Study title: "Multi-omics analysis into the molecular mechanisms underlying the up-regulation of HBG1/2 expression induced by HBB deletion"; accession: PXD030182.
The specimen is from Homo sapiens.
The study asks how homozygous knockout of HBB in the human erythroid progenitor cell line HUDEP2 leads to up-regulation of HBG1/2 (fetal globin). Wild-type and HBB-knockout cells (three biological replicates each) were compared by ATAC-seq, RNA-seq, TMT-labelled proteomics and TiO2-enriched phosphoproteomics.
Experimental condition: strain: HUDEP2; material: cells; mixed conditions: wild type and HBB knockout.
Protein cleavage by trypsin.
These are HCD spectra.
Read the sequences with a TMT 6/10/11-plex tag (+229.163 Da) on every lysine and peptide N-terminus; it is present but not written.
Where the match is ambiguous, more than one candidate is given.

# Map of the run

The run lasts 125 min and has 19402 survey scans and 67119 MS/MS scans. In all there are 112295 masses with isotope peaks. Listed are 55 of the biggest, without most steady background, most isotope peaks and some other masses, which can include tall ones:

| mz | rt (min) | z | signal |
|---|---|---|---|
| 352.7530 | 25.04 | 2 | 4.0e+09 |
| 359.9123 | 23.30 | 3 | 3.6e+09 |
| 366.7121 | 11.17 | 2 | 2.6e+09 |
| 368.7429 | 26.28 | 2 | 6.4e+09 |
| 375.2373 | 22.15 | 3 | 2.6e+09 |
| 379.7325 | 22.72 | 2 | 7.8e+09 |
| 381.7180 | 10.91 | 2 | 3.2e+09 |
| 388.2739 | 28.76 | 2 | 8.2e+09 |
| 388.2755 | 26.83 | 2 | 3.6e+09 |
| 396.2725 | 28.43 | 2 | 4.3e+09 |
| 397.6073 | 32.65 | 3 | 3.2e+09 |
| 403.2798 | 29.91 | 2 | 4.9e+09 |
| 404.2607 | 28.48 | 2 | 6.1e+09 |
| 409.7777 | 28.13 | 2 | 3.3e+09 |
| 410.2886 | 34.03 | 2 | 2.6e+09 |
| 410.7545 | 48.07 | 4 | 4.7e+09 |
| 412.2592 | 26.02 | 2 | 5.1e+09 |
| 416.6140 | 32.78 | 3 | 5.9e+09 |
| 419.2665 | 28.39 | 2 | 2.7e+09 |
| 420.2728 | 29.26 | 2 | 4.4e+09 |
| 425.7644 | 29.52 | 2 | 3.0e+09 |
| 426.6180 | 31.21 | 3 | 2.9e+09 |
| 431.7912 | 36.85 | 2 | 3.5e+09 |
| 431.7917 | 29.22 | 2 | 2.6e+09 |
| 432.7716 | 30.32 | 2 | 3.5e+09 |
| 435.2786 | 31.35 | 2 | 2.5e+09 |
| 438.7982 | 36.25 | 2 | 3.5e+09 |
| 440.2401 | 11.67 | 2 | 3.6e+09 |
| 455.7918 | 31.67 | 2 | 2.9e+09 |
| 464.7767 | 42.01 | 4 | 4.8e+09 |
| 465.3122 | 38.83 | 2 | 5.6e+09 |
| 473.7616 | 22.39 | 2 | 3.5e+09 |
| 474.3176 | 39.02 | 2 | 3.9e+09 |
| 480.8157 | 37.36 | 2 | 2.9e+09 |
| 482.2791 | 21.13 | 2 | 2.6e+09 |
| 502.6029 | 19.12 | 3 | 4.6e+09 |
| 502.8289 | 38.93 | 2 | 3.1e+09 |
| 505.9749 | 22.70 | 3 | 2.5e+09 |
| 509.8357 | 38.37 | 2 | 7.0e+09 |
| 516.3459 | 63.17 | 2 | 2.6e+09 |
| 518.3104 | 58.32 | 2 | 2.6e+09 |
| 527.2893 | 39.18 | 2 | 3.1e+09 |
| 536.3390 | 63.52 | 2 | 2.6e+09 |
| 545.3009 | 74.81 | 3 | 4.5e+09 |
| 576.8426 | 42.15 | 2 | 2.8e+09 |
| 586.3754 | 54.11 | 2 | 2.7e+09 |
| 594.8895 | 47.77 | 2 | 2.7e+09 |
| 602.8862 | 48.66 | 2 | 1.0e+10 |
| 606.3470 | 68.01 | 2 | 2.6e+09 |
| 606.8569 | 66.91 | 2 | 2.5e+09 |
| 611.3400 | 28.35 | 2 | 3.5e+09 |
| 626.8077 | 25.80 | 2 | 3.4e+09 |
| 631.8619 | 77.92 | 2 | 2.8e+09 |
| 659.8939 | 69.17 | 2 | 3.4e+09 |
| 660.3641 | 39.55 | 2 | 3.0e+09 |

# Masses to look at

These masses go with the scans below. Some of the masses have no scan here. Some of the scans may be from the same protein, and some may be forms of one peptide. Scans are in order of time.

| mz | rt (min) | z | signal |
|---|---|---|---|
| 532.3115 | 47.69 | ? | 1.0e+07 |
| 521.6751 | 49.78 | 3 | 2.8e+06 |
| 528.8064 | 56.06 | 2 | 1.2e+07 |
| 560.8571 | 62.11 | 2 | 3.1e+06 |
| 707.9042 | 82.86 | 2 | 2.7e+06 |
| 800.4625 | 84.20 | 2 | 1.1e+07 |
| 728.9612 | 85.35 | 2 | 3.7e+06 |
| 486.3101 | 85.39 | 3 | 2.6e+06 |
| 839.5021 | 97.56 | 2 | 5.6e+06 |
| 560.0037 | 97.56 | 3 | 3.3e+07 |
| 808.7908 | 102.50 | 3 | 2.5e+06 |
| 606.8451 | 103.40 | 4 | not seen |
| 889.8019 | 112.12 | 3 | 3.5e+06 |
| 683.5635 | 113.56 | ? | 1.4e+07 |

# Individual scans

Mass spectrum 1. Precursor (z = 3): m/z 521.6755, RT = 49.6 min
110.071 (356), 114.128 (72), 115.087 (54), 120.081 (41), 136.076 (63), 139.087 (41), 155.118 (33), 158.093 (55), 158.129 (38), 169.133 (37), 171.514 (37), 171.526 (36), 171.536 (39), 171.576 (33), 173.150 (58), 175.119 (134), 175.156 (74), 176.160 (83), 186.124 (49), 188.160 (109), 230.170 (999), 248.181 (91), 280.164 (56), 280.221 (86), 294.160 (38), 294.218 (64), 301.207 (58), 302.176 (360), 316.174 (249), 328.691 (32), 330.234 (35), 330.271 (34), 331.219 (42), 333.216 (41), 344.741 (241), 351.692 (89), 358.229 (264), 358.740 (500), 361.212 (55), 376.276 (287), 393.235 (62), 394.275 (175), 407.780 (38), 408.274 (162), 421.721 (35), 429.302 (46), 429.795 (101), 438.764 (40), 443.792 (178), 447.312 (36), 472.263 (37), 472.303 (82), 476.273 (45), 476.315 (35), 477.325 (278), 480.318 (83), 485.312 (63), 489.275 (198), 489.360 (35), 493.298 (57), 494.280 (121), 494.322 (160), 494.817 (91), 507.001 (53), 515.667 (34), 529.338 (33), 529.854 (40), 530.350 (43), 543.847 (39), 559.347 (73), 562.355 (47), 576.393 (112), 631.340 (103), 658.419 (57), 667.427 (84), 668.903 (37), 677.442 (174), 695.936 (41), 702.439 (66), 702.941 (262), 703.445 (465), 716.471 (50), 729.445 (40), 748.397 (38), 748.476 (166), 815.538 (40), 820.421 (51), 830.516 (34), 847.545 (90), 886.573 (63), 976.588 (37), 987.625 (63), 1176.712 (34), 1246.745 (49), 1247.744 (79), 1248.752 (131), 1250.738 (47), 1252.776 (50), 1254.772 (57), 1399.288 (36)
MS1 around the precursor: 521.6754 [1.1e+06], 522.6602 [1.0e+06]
Hits: {"KEVATVTK": 0.99}
Assignments:
| m/z | ion |
|---|---|
| 376.276 | y1 |
| 477.325 | y2 |
| 576.393 | y3 |
| 677.442 | y4 |
| 748.476 | y5 |
| 847.545 | y6 |
| 976.588 | y7 |
| 294.218 | b1^2 |
| 716.471 | b2 |
| 358.740 | b2^2 |
| 815.538 | b3 |
| 408.274 | b3^2 |
| 886.573 | b4 |
| 443.792 | b4^2 |
| 987.625 | b5 |
| 543.847 | b6^2 |
| 830.516 | y6-NH3 |
| 485.312 | b5-H2O^2 |
| 515.667 | prec-H2O^3 |
| 230.170 | cleaved tag |

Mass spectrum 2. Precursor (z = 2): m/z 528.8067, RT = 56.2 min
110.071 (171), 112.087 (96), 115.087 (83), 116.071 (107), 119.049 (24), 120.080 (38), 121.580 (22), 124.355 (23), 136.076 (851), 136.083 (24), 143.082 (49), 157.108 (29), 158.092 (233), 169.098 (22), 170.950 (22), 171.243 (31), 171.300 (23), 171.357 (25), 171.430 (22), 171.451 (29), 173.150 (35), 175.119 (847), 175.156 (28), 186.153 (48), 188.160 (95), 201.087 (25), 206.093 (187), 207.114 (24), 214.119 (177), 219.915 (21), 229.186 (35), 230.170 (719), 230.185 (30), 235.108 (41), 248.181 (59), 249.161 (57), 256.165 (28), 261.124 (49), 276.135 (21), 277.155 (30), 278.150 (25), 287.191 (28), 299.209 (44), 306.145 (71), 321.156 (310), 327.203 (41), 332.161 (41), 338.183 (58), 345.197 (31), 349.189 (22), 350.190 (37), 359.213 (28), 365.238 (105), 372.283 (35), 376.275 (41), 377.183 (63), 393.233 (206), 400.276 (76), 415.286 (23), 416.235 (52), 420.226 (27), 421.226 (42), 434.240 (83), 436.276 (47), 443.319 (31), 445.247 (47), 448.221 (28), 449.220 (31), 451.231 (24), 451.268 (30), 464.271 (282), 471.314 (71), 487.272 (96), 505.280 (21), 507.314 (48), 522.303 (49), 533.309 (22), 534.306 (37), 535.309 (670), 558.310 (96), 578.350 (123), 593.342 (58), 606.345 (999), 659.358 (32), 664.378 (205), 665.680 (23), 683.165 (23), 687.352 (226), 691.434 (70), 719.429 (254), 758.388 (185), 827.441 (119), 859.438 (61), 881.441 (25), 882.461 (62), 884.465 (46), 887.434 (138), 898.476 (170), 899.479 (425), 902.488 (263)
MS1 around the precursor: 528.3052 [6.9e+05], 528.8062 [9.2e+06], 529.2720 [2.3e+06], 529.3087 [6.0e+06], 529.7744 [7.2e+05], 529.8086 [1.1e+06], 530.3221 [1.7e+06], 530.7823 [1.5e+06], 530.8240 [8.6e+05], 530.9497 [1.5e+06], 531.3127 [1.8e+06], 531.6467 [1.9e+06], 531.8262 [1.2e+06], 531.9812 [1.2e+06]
Hits: {"YAAALYR": 0.99}
Assignments:
| m/z | ion |
|---|---|
| 175.119 | y1 |
| 338.183 | y2 |
| 451.268 | y3 |
| 522.303 | y4 |
| 593.342 | y5 |
| 664.378 | y6 |
| 393.233 | b1 |
| 464.271 | b2 |
| 535.309 | b3 |
| 606.345 | b4 |
| 719.429 | b5 |
| 157.108 | y1-H2O |
| 158.092 | y1-NH3 |
| 321.156 | y2-NH3 |
| 434.240 | y3-NH3 |
| 505.280 | y4-NH3 |
| 365.238 | a1 |
| 436.276 | a2 |
| 507.314 | a3 |
| 578.350 | a4 |
| 691.434 | a5 |
| 115.087 | int(AA-CO) |
| 143.082 | int(AA) |
| 214.119 | int(AAA) |
| 249.161 | int(LY-CO) |
| 256.165 | int(AAL) |
| 277.155 | int(LY) |
| 327.203 | int(AAAL) |
| 112.087 | Imm-R-NH3 |
| 136.076 | Imm-Y |
| 230.170 | cleaved tag |

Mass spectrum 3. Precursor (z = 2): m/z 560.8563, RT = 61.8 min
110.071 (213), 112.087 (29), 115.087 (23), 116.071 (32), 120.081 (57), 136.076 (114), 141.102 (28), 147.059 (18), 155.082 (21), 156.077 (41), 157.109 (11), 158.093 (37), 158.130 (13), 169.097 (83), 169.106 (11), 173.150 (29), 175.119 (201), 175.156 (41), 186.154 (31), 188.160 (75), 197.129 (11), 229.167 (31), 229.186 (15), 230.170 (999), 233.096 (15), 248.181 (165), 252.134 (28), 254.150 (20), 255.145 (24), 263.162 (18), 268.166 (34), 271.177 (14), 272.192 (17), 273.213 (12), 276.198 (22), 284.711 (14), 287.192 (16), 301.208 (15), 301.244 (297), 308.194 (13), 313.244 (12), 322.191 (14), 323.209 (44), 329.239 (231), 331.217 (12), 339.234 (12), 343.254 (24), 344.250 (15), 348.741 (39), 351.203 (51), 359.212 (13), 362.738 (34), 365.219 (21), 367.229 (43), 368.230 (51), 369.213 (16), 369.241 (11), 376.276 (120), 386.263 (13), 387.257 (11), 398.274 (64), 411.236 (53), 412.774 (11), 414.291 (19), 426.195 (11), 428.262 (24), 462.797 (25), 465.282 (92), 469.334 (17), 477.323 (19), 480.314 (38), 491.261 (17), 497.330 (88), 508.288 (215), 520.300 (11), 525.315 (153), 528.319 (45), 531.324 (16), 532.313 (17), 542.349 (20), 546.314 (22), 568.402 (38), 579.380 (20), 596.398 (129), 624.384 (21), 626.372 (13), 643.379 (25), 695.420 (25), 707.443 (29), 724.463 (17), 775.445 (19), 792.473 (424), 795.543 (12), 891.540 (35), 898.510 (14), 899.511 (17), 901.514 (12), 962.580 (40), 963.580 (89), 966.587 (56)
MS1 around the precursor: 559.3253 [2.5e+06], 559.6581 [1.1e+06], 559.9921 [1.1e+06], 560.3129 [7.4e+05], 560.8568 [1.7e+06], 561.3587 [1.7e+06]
Hits: {"VPAVPPGVR": 0.99}
Assignments:
| m/z | ion |
|---|---|
| 175.119 | y1 |
| 428.262 | y4 |
| 525.315 | y5 |
| 263.162 | y5^2 |
| 624.384 | y6 |
| 695.420 | y7 |
| 792.473 | y8 |
| 329.239 | b1 |
| 497.330 | b3 |
| 596.398 | b4 |
| 157.109 | y1-H2O |
| 158.093 | y1-NH3 |
| 411.236 | y4-NH3 |
| 508.288 | y5-NH3 |
| 775.445 | y8-NH3 |
| 301.244 | a1 |
| 469.334 | a3 |
| 568.402 | a4 |
| 252.134 | int(PPG) |
| 254.150 | int(PGV) |
| 268.166 | int(PAV) |
| 351.203 | int(VPPG) |
| 365.219 | int(PAVP) |
| 112.087 | Imm-R-NH3 |
| 230.170 | cleaved tag |

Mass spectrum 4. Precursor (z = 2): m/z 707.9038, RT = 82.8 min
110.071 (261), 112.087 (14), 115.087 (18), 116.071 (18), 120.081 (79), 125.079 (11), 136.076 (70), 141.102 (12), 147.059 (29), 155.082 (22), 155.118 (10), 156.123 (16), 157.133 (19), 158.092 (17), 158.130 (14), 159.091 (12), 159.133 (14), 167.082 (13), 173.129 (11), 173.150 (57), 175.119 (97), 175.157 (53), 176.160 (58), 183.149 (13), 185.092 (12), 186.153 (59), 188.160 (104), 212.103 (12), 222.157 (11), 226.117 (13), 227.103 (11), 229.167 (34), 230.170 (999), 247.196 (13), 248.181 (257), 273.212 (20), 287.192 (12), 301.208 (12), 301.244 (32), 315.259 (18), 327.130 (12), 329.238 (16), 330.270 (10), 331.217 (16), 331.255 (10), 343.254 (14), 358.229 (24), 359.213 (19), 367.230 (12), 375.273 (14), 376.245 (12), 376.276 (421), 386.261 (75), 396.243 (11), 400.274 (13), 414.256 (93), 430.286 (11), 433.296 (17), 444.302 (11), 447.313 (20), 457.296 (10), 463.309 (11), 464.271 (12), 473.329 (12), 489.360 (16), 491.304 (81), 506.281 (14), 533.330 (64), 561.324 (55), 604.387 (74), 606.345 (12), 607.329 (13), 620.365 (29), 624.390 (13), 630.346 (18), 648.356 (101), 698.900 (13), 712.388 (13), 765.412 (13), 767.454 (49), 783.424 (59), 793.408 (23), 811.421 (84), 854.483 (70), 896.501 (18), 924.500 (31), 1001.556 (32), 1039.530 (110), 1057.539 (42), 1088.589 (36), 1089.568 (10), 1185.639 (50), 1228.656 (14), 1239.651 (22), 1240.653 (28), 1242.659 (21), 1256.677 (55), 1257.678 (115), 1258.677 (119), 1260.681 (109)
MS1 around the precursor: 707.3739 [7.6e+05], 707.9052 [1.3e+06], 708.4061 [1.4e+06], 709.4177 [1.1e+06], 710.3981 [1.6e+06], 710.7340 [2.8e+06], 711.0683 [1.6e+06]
Hits: {"PSFSYLDK": 0.99}
Assignments:
| m/z | ion |
|---|---|
| 376.276 | y1 |
| 491.304 | y2 |
| 604.387 | y3 |
| 767.454 | y4 |
| 854.483 | y5 |
| 1001.556 | y6 |
| 1088.589 | y7 |
| 414.256 | b2 |
| 561.324 | b3 |
| 648.356 | b4 |
| 811.421 | b5 |
| 924.500 | b6 |
| 1039.530 | b7 |
| 396.243 | b2-H2O |
| 630.346 | b4-H2O |
| 793.408 | b5-H2O |
| 386.261 | a2 |
| 533.330 | a3 |
| 620.365 | a4 |
| 783.424 | a5 |
| 698.900 | prec-H2O^2 |
| 120.081 | Imm-F |
| 136.076 | Imm-Y |
| 230.170 | cleaved tag |

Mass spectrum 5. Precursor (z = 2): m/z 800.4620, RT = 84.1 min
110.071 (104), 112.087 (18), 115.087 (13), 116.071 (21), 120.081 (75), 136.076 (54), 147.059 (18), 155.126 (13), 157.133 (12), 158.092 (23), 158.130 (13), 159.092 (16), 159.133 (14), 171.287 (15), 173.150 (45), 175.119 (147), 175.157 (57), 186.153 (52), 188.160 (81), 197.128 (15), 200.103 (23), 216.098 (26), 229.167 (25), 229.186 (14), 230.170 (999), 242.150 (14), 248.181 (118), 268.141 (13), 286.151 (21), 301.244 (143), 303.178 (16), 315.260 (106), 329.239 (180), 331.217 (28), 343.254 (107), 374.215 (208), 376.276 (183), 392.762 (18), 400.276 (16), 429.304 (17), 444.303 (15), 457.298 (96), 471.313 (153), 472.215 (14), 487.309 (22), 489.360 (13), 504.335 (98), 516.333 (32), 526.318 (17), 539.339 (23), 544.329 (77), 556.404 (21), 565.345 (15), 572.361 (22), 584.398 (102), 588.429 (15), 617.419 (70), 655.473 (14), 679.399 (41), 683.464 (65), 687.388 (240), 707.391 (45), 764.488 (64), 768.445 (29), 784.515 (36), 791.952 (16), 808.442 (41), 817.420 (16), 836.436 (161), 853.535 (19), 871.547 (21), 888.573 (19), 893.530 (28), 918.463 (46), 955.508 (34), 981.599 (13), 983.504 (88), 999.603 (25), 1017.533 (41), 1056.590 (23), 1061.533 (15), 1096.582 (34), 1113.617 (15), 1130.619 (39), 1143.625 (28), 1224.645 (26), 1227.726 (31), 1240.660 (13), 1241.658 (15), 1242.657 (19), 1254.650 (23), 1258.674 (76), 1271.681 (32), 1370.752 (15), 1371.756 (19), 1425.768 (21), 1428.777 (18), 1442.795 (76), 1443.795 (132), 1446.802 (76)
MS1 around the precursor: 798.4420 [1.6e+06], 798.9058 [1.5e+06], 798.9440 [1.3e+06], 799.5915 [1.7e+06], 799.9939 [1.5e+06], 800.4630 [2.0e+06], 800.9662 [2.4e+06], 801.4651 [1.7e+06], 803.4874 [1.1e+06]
Hits: {"VQSYEFLQK": 0.99}
Assignments:
| m/z | ion |
|---|---|
| 376.276 | y1 |
| 504.335 | y2 |
| 617.419 | y3 |
| 764.488 | y4 |
| 893.530 | y5 |
| 1056.590 | y6 |
| 1143.625 | y7 |
| 1271.681 | y8 |
| 329.239 | b1 |
| 457.298 | b2 |
| 544.329 | b3 |
| 707.391 | b4 |
| 836.436 | b5 |
| 983.504 | b6 |
| 1096.582 | b7 |
| 1224.645 | b8 |
| 487.309 | y2-NH3 |
| 1254.650 | y8-NH3 |
| 526.318 | b3-H2O |
| 301.244 | a1 |
| 429.304 | a2 |
| 516.333 | a3 |
| 679.399 | a4 |
| 808.442 | a5 |
| 955.508 | a6 |
| 791.952 | prec-NH3^2 |
| 120.081 | Imm-F |
| 136.076 | Imm-Y |
| 230.170 | cleaved tag |

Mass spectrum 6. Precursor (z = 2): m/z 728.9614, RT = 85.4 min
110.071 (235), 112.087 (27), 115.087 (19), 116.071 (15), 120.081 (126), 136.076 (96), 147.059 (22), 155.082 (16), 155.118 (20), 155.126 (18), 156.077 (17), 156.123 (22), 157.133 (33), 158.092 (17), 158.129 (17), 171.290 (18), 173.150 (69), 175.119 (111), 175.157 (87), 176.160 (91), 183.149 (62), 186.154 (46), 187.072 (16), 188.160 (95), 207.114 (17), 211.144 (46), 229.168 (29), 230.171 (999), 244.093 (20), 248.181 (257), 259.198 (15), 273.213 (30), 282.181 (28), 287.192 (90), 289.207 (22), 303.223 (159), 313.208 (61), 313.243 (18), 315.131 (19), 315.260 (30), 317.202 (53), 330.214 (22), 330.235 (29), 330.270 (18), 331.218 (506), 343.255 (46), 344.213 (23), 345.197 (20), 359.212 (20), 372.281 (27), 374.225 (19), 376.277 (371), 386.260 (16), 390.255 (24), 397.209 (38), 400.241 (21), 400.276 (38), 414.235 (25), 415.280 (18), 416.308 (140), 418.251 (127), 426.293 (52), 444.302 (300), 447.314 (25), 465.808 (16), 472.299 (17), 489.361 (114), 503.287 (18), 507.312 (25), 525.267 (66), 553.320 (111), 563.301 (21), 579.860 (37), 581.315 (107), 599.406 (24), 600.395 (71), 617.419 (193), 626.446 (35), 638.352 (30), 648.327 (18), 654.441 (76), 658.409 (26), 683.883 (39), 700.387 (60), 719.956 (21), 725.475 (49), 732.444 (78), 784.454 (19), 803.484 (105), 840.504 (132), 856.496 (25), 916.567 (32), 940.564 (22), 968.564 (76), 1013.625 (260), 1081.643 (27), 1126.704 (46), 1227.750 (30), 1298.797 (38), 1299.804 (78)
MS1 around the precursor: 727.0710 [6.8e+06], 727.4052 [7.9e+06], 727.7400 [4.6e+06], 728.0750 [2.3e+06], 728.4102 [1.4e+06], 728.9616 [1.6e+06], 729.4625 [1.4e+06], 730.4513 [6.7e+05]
Hits: {"TLPLADQIK": 0.99}
Assignments:
| m/z | ion |
|---|---|
| 376.277 | y1 |
| 489.361 | y2 |
| 617.419 | y3 |
| 732.444 | y4 |
| 803.484 | y5 |
| 916.567 | y6 |
| 1013.625 | y7 |
| 507.312 | y7^2 |
| 1126.704 | y8 |
| 331.218 | b1 |
| 444.302 | b2 |
| 654.441 | b4 |
| 725.475 | b5 |
| 840.504 | b6 |
| 968.564 | b7 |
| 1081.643 | b8 |
| 599.406 | y3-H2O |
| 600.395 | y3-NH3 |
| 426.293 | b2-H2O |
| 303.223 | a1 |
| 416.308 | a2 |
| 626.446 | a4 |
| 940.564 | a7 |
| 719.956 | prec-H2O^2 |
| 282.181 | int(PLA) |
| 315.131 | int(ADQ) |
| 397.209 | int(PLAD) |
| 525.267 | int(PLADQ) |
| 638.352 | int(PLADQI) |
| 230.171 | cleaved tag |

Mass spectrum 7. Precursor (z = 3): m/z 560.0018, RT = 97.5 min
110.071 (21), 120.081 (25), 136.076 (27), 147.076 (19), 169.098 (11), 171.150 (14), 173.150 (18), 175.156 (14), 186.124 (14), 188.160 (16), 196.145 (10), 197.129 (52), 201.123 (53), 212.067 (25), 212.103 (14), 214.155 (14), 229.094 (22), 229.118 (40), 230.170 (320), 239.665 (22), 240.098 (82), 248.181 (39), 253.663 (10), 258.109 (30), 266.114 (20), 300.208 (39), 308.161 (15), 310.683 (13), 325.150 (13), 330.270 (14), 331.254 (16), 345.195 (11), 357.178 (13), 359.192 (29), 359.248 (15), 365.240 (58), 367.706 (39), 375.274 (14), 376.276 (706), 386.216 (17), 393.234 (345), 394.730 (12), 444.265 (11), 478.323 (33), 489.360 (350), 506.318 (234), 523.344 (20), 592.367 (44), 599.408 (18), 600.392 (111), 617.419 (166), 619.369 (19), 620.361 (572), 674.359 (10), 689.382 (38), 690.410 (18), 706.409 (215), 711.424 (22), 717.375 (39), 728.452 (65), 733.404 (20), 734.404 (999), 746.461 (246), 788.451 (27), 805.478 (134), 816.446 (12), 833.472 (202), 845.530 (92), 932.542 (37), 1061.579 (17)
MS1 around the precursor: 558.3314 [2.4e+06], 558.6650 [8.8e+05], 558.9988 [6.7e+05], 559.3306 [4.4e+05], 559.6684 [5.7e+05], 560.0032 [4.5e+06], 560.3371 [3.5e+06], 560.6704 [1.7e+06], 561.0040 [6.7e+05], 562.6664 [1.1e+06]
Hits: {"YLNNVVEQLK": 0.99}
Assignments:
| m/z | ion |
|---|---|
| 376.276 | y1 |
| 489.360 | y2 |
| 617.419 | y3 |
| 746.461 | y4 |
| 845.530 | y5 |
| 393.234 | b1 |
| 506.318 | b2 |
| 620.361 | b3 |
| 734.404 | b4 |
| 833.472 | b5 |
| 932.542 | b6 |
| 1061.579 | b7 |
| 359.248 | y1-NH3 |
| 599.408 | y3-H2O |
| 600.392 | y3-NH3 |
| 728.452 | y4-H2O |
| 717.375 | b4-NH3 |
| 816.446 | b5-NH3 |
| 365.240 | a1 |
| 478.323 | a2 |
| 592.367 | a3 |
| 706.409 | a4 |
| 805.478 | a5 |
| 201.123 | int(VE-CO) |
| 229.094 | int(NN) |
| 229.118 | int(VE) |
| 240.098 | int(EQ-H2O) |
| 258.109 | int(EQ) |
| 357.178 | int(VEQ) |
| 136.076 | Imm-Y |
| 230.170 | cleaved tag |

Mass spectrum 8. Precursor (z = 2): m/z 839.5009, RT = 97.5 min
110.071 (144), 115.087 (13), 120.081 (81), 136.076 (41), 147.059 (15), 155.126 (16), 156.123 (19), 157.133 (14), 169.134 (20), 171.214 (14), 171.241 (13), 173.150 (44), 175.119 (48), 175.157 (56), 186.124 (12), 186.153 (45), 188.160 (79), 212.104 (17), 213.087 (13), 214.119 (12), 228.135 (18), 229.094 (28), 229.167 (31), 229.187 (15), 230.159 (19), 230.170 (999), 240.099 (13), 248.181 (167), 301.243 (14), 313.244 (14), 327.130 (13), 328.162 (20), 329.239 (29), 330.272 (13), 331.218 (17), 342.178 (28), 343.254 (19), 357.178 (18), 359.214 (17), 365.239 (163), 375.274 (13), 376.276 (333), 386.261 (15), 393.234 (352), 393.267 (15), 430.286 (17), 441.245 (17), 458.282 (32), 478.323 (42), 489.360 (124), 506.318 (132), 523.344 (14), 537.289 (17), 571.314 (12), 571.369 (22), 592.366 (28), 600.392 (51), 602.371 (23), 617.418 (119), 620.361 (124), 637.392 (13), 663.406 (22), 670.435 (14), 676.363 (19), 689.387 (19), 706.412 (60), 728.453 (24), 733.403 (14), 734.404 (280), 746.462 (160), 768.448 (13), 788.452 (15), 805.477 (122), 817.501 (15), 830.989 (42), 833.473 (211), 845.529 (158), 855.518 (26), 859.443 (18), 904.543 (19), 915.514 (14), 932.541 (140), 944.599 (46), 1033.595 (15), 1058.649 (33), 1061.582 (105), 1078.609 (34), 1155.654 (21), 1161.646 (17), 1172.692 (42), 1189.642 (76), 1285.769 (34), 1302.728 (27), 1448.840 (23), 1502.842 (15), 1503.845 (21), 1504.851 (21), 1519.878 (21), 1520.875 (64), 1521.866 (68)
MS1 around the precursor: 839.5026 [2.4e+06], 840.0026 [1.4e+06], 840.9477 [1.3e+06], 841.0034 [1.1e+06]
The same neutral mass as scan 7, in a different charge state and at about the same time. The peaks in common include that scan's b5, b6, b7, y1, y2, y3, y4 and y5.
Hits: {"YLNNVVEQLK": 0.99}
Assignments:
| m/z | ion |
|---|---|
| 376.276 | y1 |
| 489.360 | y2 |
| 617.418 | y3 |
| 746.462 | y4 |
| 845.529 | y5 |
| 944.599 | y6 |
| 1058.649 | y7 |
| 1172.692 | y8 |
| 1285.769 | y9 |
| 393.234 | b1 |
| 506.318 | b2 |
| 620.361 | b3 |
| 734.404 | b4 |
| 833.473 | b5 |
| 932.541 | b6 |
| 1061.582 | b7 |
| 1189.642 | b8 |
| 1302.728 | b9 |
| 600.392 | y3-NH3 |
| 728.453 | y4-H2O |
| 1155.654 | y8-NH3 |
| 915.514 | b6-NH3 |
| 365.239 | a1 |
| 478.323 | a2 |
| 592.366 | a3 |
| 706.412 | a4 |
| 805.477 | a5 |
| 904.543 | a6 |
| 1033.595 | a7 |
| 1161.646 | a8 |
| 830.989 | prec-NH3^2 |
| 186.124 | int(NV-CO) |
| 214.119 | int(NV) |
| 228.135 | int(LN) |
| 229.094 | int(NN) |
| 328.162 | int(NNV) |
| 342.178 | int(LNN) |
| 357.178 | int(VEQ) |
| 441.245 | int(LNNV) |
| 136.076 | Imm-Y |
| 230.170 | cleaved tag |

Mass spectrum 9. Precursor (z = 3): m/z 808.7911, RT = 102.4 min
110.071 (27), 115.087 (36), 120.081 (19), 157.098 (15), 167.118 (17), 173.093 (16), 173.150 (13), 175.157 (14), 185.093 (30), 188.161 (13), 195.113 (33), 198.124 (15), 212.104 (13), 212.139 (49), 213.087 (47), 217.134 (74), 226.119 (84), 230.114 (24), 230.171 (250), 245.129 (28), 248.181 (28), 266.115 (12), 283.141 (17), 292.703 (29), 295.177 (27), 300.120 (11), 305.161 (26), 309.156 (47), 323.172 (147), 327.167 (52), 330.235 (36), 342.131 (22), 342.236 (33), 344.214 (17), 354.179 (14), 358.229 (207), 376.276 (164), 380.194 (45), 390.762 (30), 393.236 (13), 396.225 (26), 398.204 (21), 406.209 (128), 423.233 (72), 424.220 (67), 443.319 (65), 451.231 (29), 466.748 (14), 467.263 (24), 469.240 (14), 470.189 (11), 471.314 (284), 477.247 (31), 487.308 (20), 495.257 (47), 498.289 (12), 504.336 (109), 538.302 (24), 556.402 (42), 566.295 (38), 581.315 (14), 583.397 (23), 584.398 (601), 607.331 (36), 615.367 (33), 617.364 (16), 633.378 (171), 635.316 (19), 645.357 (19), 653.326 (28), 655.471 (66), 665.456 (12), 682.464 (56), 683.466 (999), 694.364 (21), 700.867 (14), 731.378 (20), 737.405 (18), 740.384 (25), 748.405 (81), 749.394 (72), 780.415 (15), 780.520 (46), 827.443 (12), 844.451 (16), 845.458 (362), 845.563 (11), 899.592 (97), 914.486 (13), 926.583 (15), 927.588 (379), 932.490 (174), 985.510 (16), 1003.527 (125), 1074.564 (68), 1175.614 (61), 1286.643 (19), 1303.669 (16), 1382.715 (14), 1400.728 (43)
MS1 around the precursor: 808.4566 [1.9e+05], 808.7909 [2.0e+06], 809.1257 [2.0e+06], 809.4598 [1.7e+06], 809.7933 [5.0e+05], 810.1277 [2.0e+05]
Hits: {"QILVPFPPQTAASPDEQK": 0.99}
Assignments:
| m/z | ion |
|---|---|
| 376.276 | y1 |
| 504.336 | y2 |
| 633.378 | y3 |
| 748.405 | y4 |
| 845.458 | y5 |
| 423.233 | y5^2 |
| 932.490 | y6 |
| 466.748 | y6^2 |
| 1003.527 | y7 |
| 1074.564 | y8 |
| 1175.614 | y9 |
| 1303.669 | y10 |
| 1400.728 | y11 |
| 700.867 | y11^2 |
| 749.394 | y12^2 |
| 358.229 | b1 |
| 471.314 | b2 |
| 584.398 | b3 |
| 683.466 | b4 |
| 780.520 | b5 |
| 927.588 | b6 |
| 487.308 | y2-NH3 |
| 615.367 | y3-H2O |
| 731.378 | y4-NH3 |
| 827.443 | y5-H2O |
| 914.486 | y6-H2O |
| 985.510 | y7-H2O |
| 1286.643 | y10-NH3 |
| 1382.715 | y11-H2O |
| 740.384 | y12-H2O^2 |
| 665.456 | b4-H2O |
| 330.235 | a1 |
| 443.319 | a2 |
| 556.402 | a3 |
| 655.471 | a4 |
| 899.592 | a6 |
| 157.098 | int(SP-CO) |
| 167.118 | int(PP-CO) |
| 173.093 | int(TA) |
| 185.093 | int(SP) |
| 195.113 | int(PP) |
| 198.124 | int(PQ-CO) |
| 212.104 | int(QT-H2O) |
| 213.087 | int(PD) |
| 217.134 | int(PF-CO) |
| 226.119 | int(PQ) |
| 230.114 | int(QT) |
| 245.129 | int(PF) |
| 300.120 | int(SPD) |
| 309.156 | int(PQT-H2O) |
| 323.172 | int(PPQ) |
| 327.167 | int(PQT) |
| 342.131 | int(PDE) |
| 398.204 | int(PQTA) |
| 424.220 | int(PPQT) |
| 469.240 | int(PQTAA) |
| 470.189 | int(PDEQ) |
| 495.257 | int(PPQTA) |
| 566.295 | int(PPQTAA) |
| 120.081 | Imm-F |
| 230.171 | cleaved tag |

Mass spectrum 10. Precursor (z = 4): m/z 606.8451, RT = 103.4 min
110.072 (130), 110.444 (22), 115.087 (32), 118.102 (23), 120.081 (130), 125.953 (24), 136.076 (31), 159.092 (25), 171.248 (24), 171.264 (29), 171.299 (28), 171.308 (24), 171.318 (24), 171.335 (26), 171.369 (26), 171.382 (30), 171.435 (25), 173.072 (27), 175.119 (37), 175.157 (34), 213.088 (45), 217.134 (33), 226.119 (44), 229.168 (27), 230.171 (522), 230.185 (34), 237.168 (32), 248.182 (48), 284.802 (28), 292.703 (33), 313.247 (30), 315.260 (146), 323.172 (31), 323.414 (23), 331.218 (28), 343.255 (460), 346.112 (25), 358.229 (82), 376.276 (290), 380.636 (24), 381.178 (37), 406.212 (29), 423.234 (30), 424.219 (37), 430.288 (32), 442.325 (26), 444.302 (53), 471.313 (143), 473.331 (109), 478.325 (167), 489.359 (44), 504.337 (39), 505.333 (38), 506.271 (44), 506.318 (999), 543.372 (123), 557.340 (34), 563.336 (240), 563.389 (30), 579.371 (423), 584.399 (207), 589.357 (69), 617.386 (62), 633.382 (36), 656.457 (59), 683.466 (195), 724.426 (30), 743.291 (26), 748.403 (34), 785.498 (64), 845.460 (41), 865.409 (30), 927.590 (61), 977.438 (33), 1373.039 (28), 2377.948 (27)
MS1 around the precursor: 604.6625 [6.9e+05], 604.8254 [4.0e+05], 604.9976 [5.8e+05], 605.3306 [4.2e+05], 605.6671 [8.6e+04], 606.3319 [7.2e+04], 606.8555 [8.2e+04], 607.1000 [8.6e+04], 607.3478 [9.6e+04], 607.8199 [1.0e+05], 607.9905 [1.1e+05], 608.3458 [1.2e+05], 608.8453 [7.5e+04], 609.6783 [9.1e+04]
Same neutral mass as scan 9, in a different charge state. The peaks in common include scan 9's b4, b6, y1, y2, y3, y4, y5 and y5^2.
Hits: {"QILVPFPPQTAASPDEQK": 0.99}
Assignments:
| m/z | ion |
|---|---|
| 376.276 | y1 |
| 504.337 | y2 |
| 633.382 | y3 |
| 748.403 | y4 |
| 845.460 | y5 |
| 423.234 | y5^2 |
| 358.229 | b1 |
| 471.313 | b2 |
| 584.399 | b3 |
| 683.466 | b4 |
| 927.590 | b6 |
| 323.172 | int(PPQ) |
| 424.219 | int(PPQT) |
| 120.081 | Imm-F |
| 230.171 | cleaved tag |

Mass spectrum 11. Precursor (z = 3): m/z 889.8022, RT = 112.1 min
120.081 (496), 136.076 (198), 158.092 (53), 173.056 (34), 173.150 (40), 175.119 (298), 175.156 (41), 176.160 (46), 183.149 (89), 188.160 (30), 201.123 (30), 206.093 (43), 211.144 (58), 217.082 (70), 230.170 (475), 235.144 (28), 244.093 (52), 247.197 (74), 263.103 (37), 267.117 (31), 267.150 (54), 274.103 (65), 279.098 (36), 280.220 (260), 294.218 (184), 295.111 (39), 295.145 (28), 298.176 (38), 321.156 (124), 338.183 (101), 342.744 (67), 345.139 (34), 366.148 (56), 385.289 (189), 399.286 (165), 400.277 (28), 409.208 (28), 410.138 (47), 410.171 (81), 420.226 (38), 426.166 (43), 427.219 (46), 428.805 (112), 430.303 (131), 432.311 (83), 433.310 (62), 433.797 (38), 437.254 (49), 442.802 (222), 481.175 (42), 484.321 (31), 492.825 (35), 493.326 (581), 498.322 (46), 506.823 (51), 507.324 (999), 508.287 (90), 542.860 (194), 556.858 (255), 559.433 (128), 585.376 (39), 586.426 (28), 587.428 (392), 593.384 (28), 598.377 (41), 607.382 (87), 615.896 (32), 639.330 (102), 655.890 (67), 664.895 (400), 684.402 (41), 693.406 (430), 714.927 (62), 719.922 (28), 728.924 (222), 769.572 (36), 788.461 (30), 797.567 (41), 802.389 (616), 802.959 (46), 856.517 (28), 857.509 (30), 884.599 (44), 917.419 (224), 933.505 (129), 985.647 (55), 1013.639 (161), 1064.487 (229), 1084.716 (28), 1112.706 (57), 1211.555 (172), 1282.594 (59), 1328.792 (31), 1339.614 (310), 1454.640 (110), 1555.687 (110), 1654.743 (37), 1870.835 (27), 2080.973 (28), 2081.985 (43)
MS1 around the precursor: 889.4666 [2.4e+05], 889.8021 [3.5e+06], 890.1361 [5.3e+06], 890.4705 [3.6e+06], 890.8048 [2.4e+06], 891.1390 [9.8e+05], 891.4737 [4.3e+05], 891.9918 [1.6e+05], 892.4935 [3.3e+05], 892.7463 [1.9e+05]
Hits: {"KPISEVTDGAFFDYMAVYR": 0.99}
Assignments:
| m/z | ion |
|---|---|
| 175.119 | y1 |
| 338.183 | y2 |
| 437.254 | y3 |
| 508.287 | y4 |
| 639.330 | y5 |
| 802.389 | y6 |
| 917.419 | y7 |
| 1064.487 | y8 |
| 1211.555 | y9 |
| 1282.594 | y10 |
| 1339.614 | y11 |
| 1454.640 | y12 |
| 1555.687 | y13 |
| 1654.743 | y14 |
| 1870.835 | y16 |
| 2080.973 | y18 |
| 587.428 | b1 |
| 294.218 | b1^2 |
| 342.744 | b2^2 |
| 797.567 | b3 |
| 399.286 | b3^2 |
| 884.599 | b4 |
| 442.802 | b4^2 |
| 1013.639 | b5 |
| 507.324 | b5^2 |
| 1112.706 | b6 |
| 556.858 | b6^2 |
| 607.382 | b7^2 |
| 1328.792 | b8 |
| 664.895 | b8^2 |
| 693.406 | b9^2 |
| 728.924 | b10^2 |
| 933.505 | b13^2 |
| 158.092 | y1-NH3 |
| 321.156 | y2-NH3 |
| 420.226 | y3-NH3 |
| 433.797 | b4-H2O^2 |
| 498.322 | b5-H2O^2 |
| 598.377 | b7-H2O^2 |
| 655.890 | b8-H2O^2 |
| 684.402 | b9-H2O^2 |
| 719.922 | b10-H2O^2 |
| 559.433 | a1 |
| 769.572 | a3 |
| 985.647 | a5 |
| 1084.716 | a6 |
| 173.056 | int(DG) |
| 183.149 | int(PI-CO) |
| 201.123 | int(IS) |
| 211.144 | int(PI) |
| 217.082 | int(SE) |
| 244.093 | int(DGA) |
| 263.103 | int(FD) |
| 267.117 | int(YM-CO) |
| 267.150 | int(FF-CO) |
| 274.103 | int(TDG) |
| 279.098 | int(DY) |
| 295.111 | int(YM) |
| 295.145 | int(FF) |
| 298.176 | int(PIS) |
| 345.139 | int(TDGA) |
| 366.148 | int(YMA) |
| 410.138 | int(DYM) |
| 410.171 | int(FFD) |
| 426.166 | int(FDY) |
| 427.219 | int(PISE) |
| 481.175 | int(DYMA) |
| 120.081 | Imm-F |
| 136.076 | Imm-Y |
| 230.170 | cleaved tag |
| 2081.985 | y18 isotope |

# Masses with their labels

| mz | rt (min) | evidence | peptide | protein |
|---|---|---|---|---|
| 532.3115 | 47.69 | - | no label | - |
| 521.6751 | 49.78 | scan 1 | KEVATVTK | POLR3E |
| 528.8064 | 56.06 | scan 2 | YAAALYR | POLR3E |
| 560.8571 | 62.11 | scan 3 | VPAVPPGVR | POLR3E |
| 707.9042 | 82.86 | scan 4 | PSFSYLDK | POLR3E |
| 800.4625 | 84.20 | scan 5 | VQSYEFLQK | POLR3E |
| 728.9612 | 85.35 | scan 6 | TLPLADQIK | POLR3E |
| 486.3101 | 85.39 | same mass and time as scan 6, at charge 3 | TLPLADQIK | POLR3E |
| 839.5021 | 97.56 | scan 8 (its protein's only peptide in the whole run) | YLNNVVEQLK | MAD2L1 (rests on one peptide) |
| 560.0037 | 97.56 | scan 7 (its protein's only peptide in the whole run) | YLNNVVEQLK | MAD2L1 (rests on one peptide) |
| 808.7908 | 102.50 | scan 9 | QILVPFPPQTAASPDEQK | POLR3E |
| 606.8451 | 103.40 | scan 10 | QILVPFPPQTAASPDEQK | POLR3E |
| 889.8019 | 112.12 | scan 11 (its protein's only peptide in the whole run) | KPISEVTDGAFFDYMAVYR | FBXO4 (rests on one peptide) |
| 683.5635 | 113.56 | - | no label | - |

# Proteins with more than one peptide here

- Scans 1, 2, 3, 4, 5, 6, 9 and 10: 7 peptides of DNA-directed RNA polymerase III subunit RPC5 (POLR3E, Q9NVU0). These scans cover residues 114-120, 137-144, 190-198, 275-283, 369-376, 488-496 and 618-635 of its 708 residues.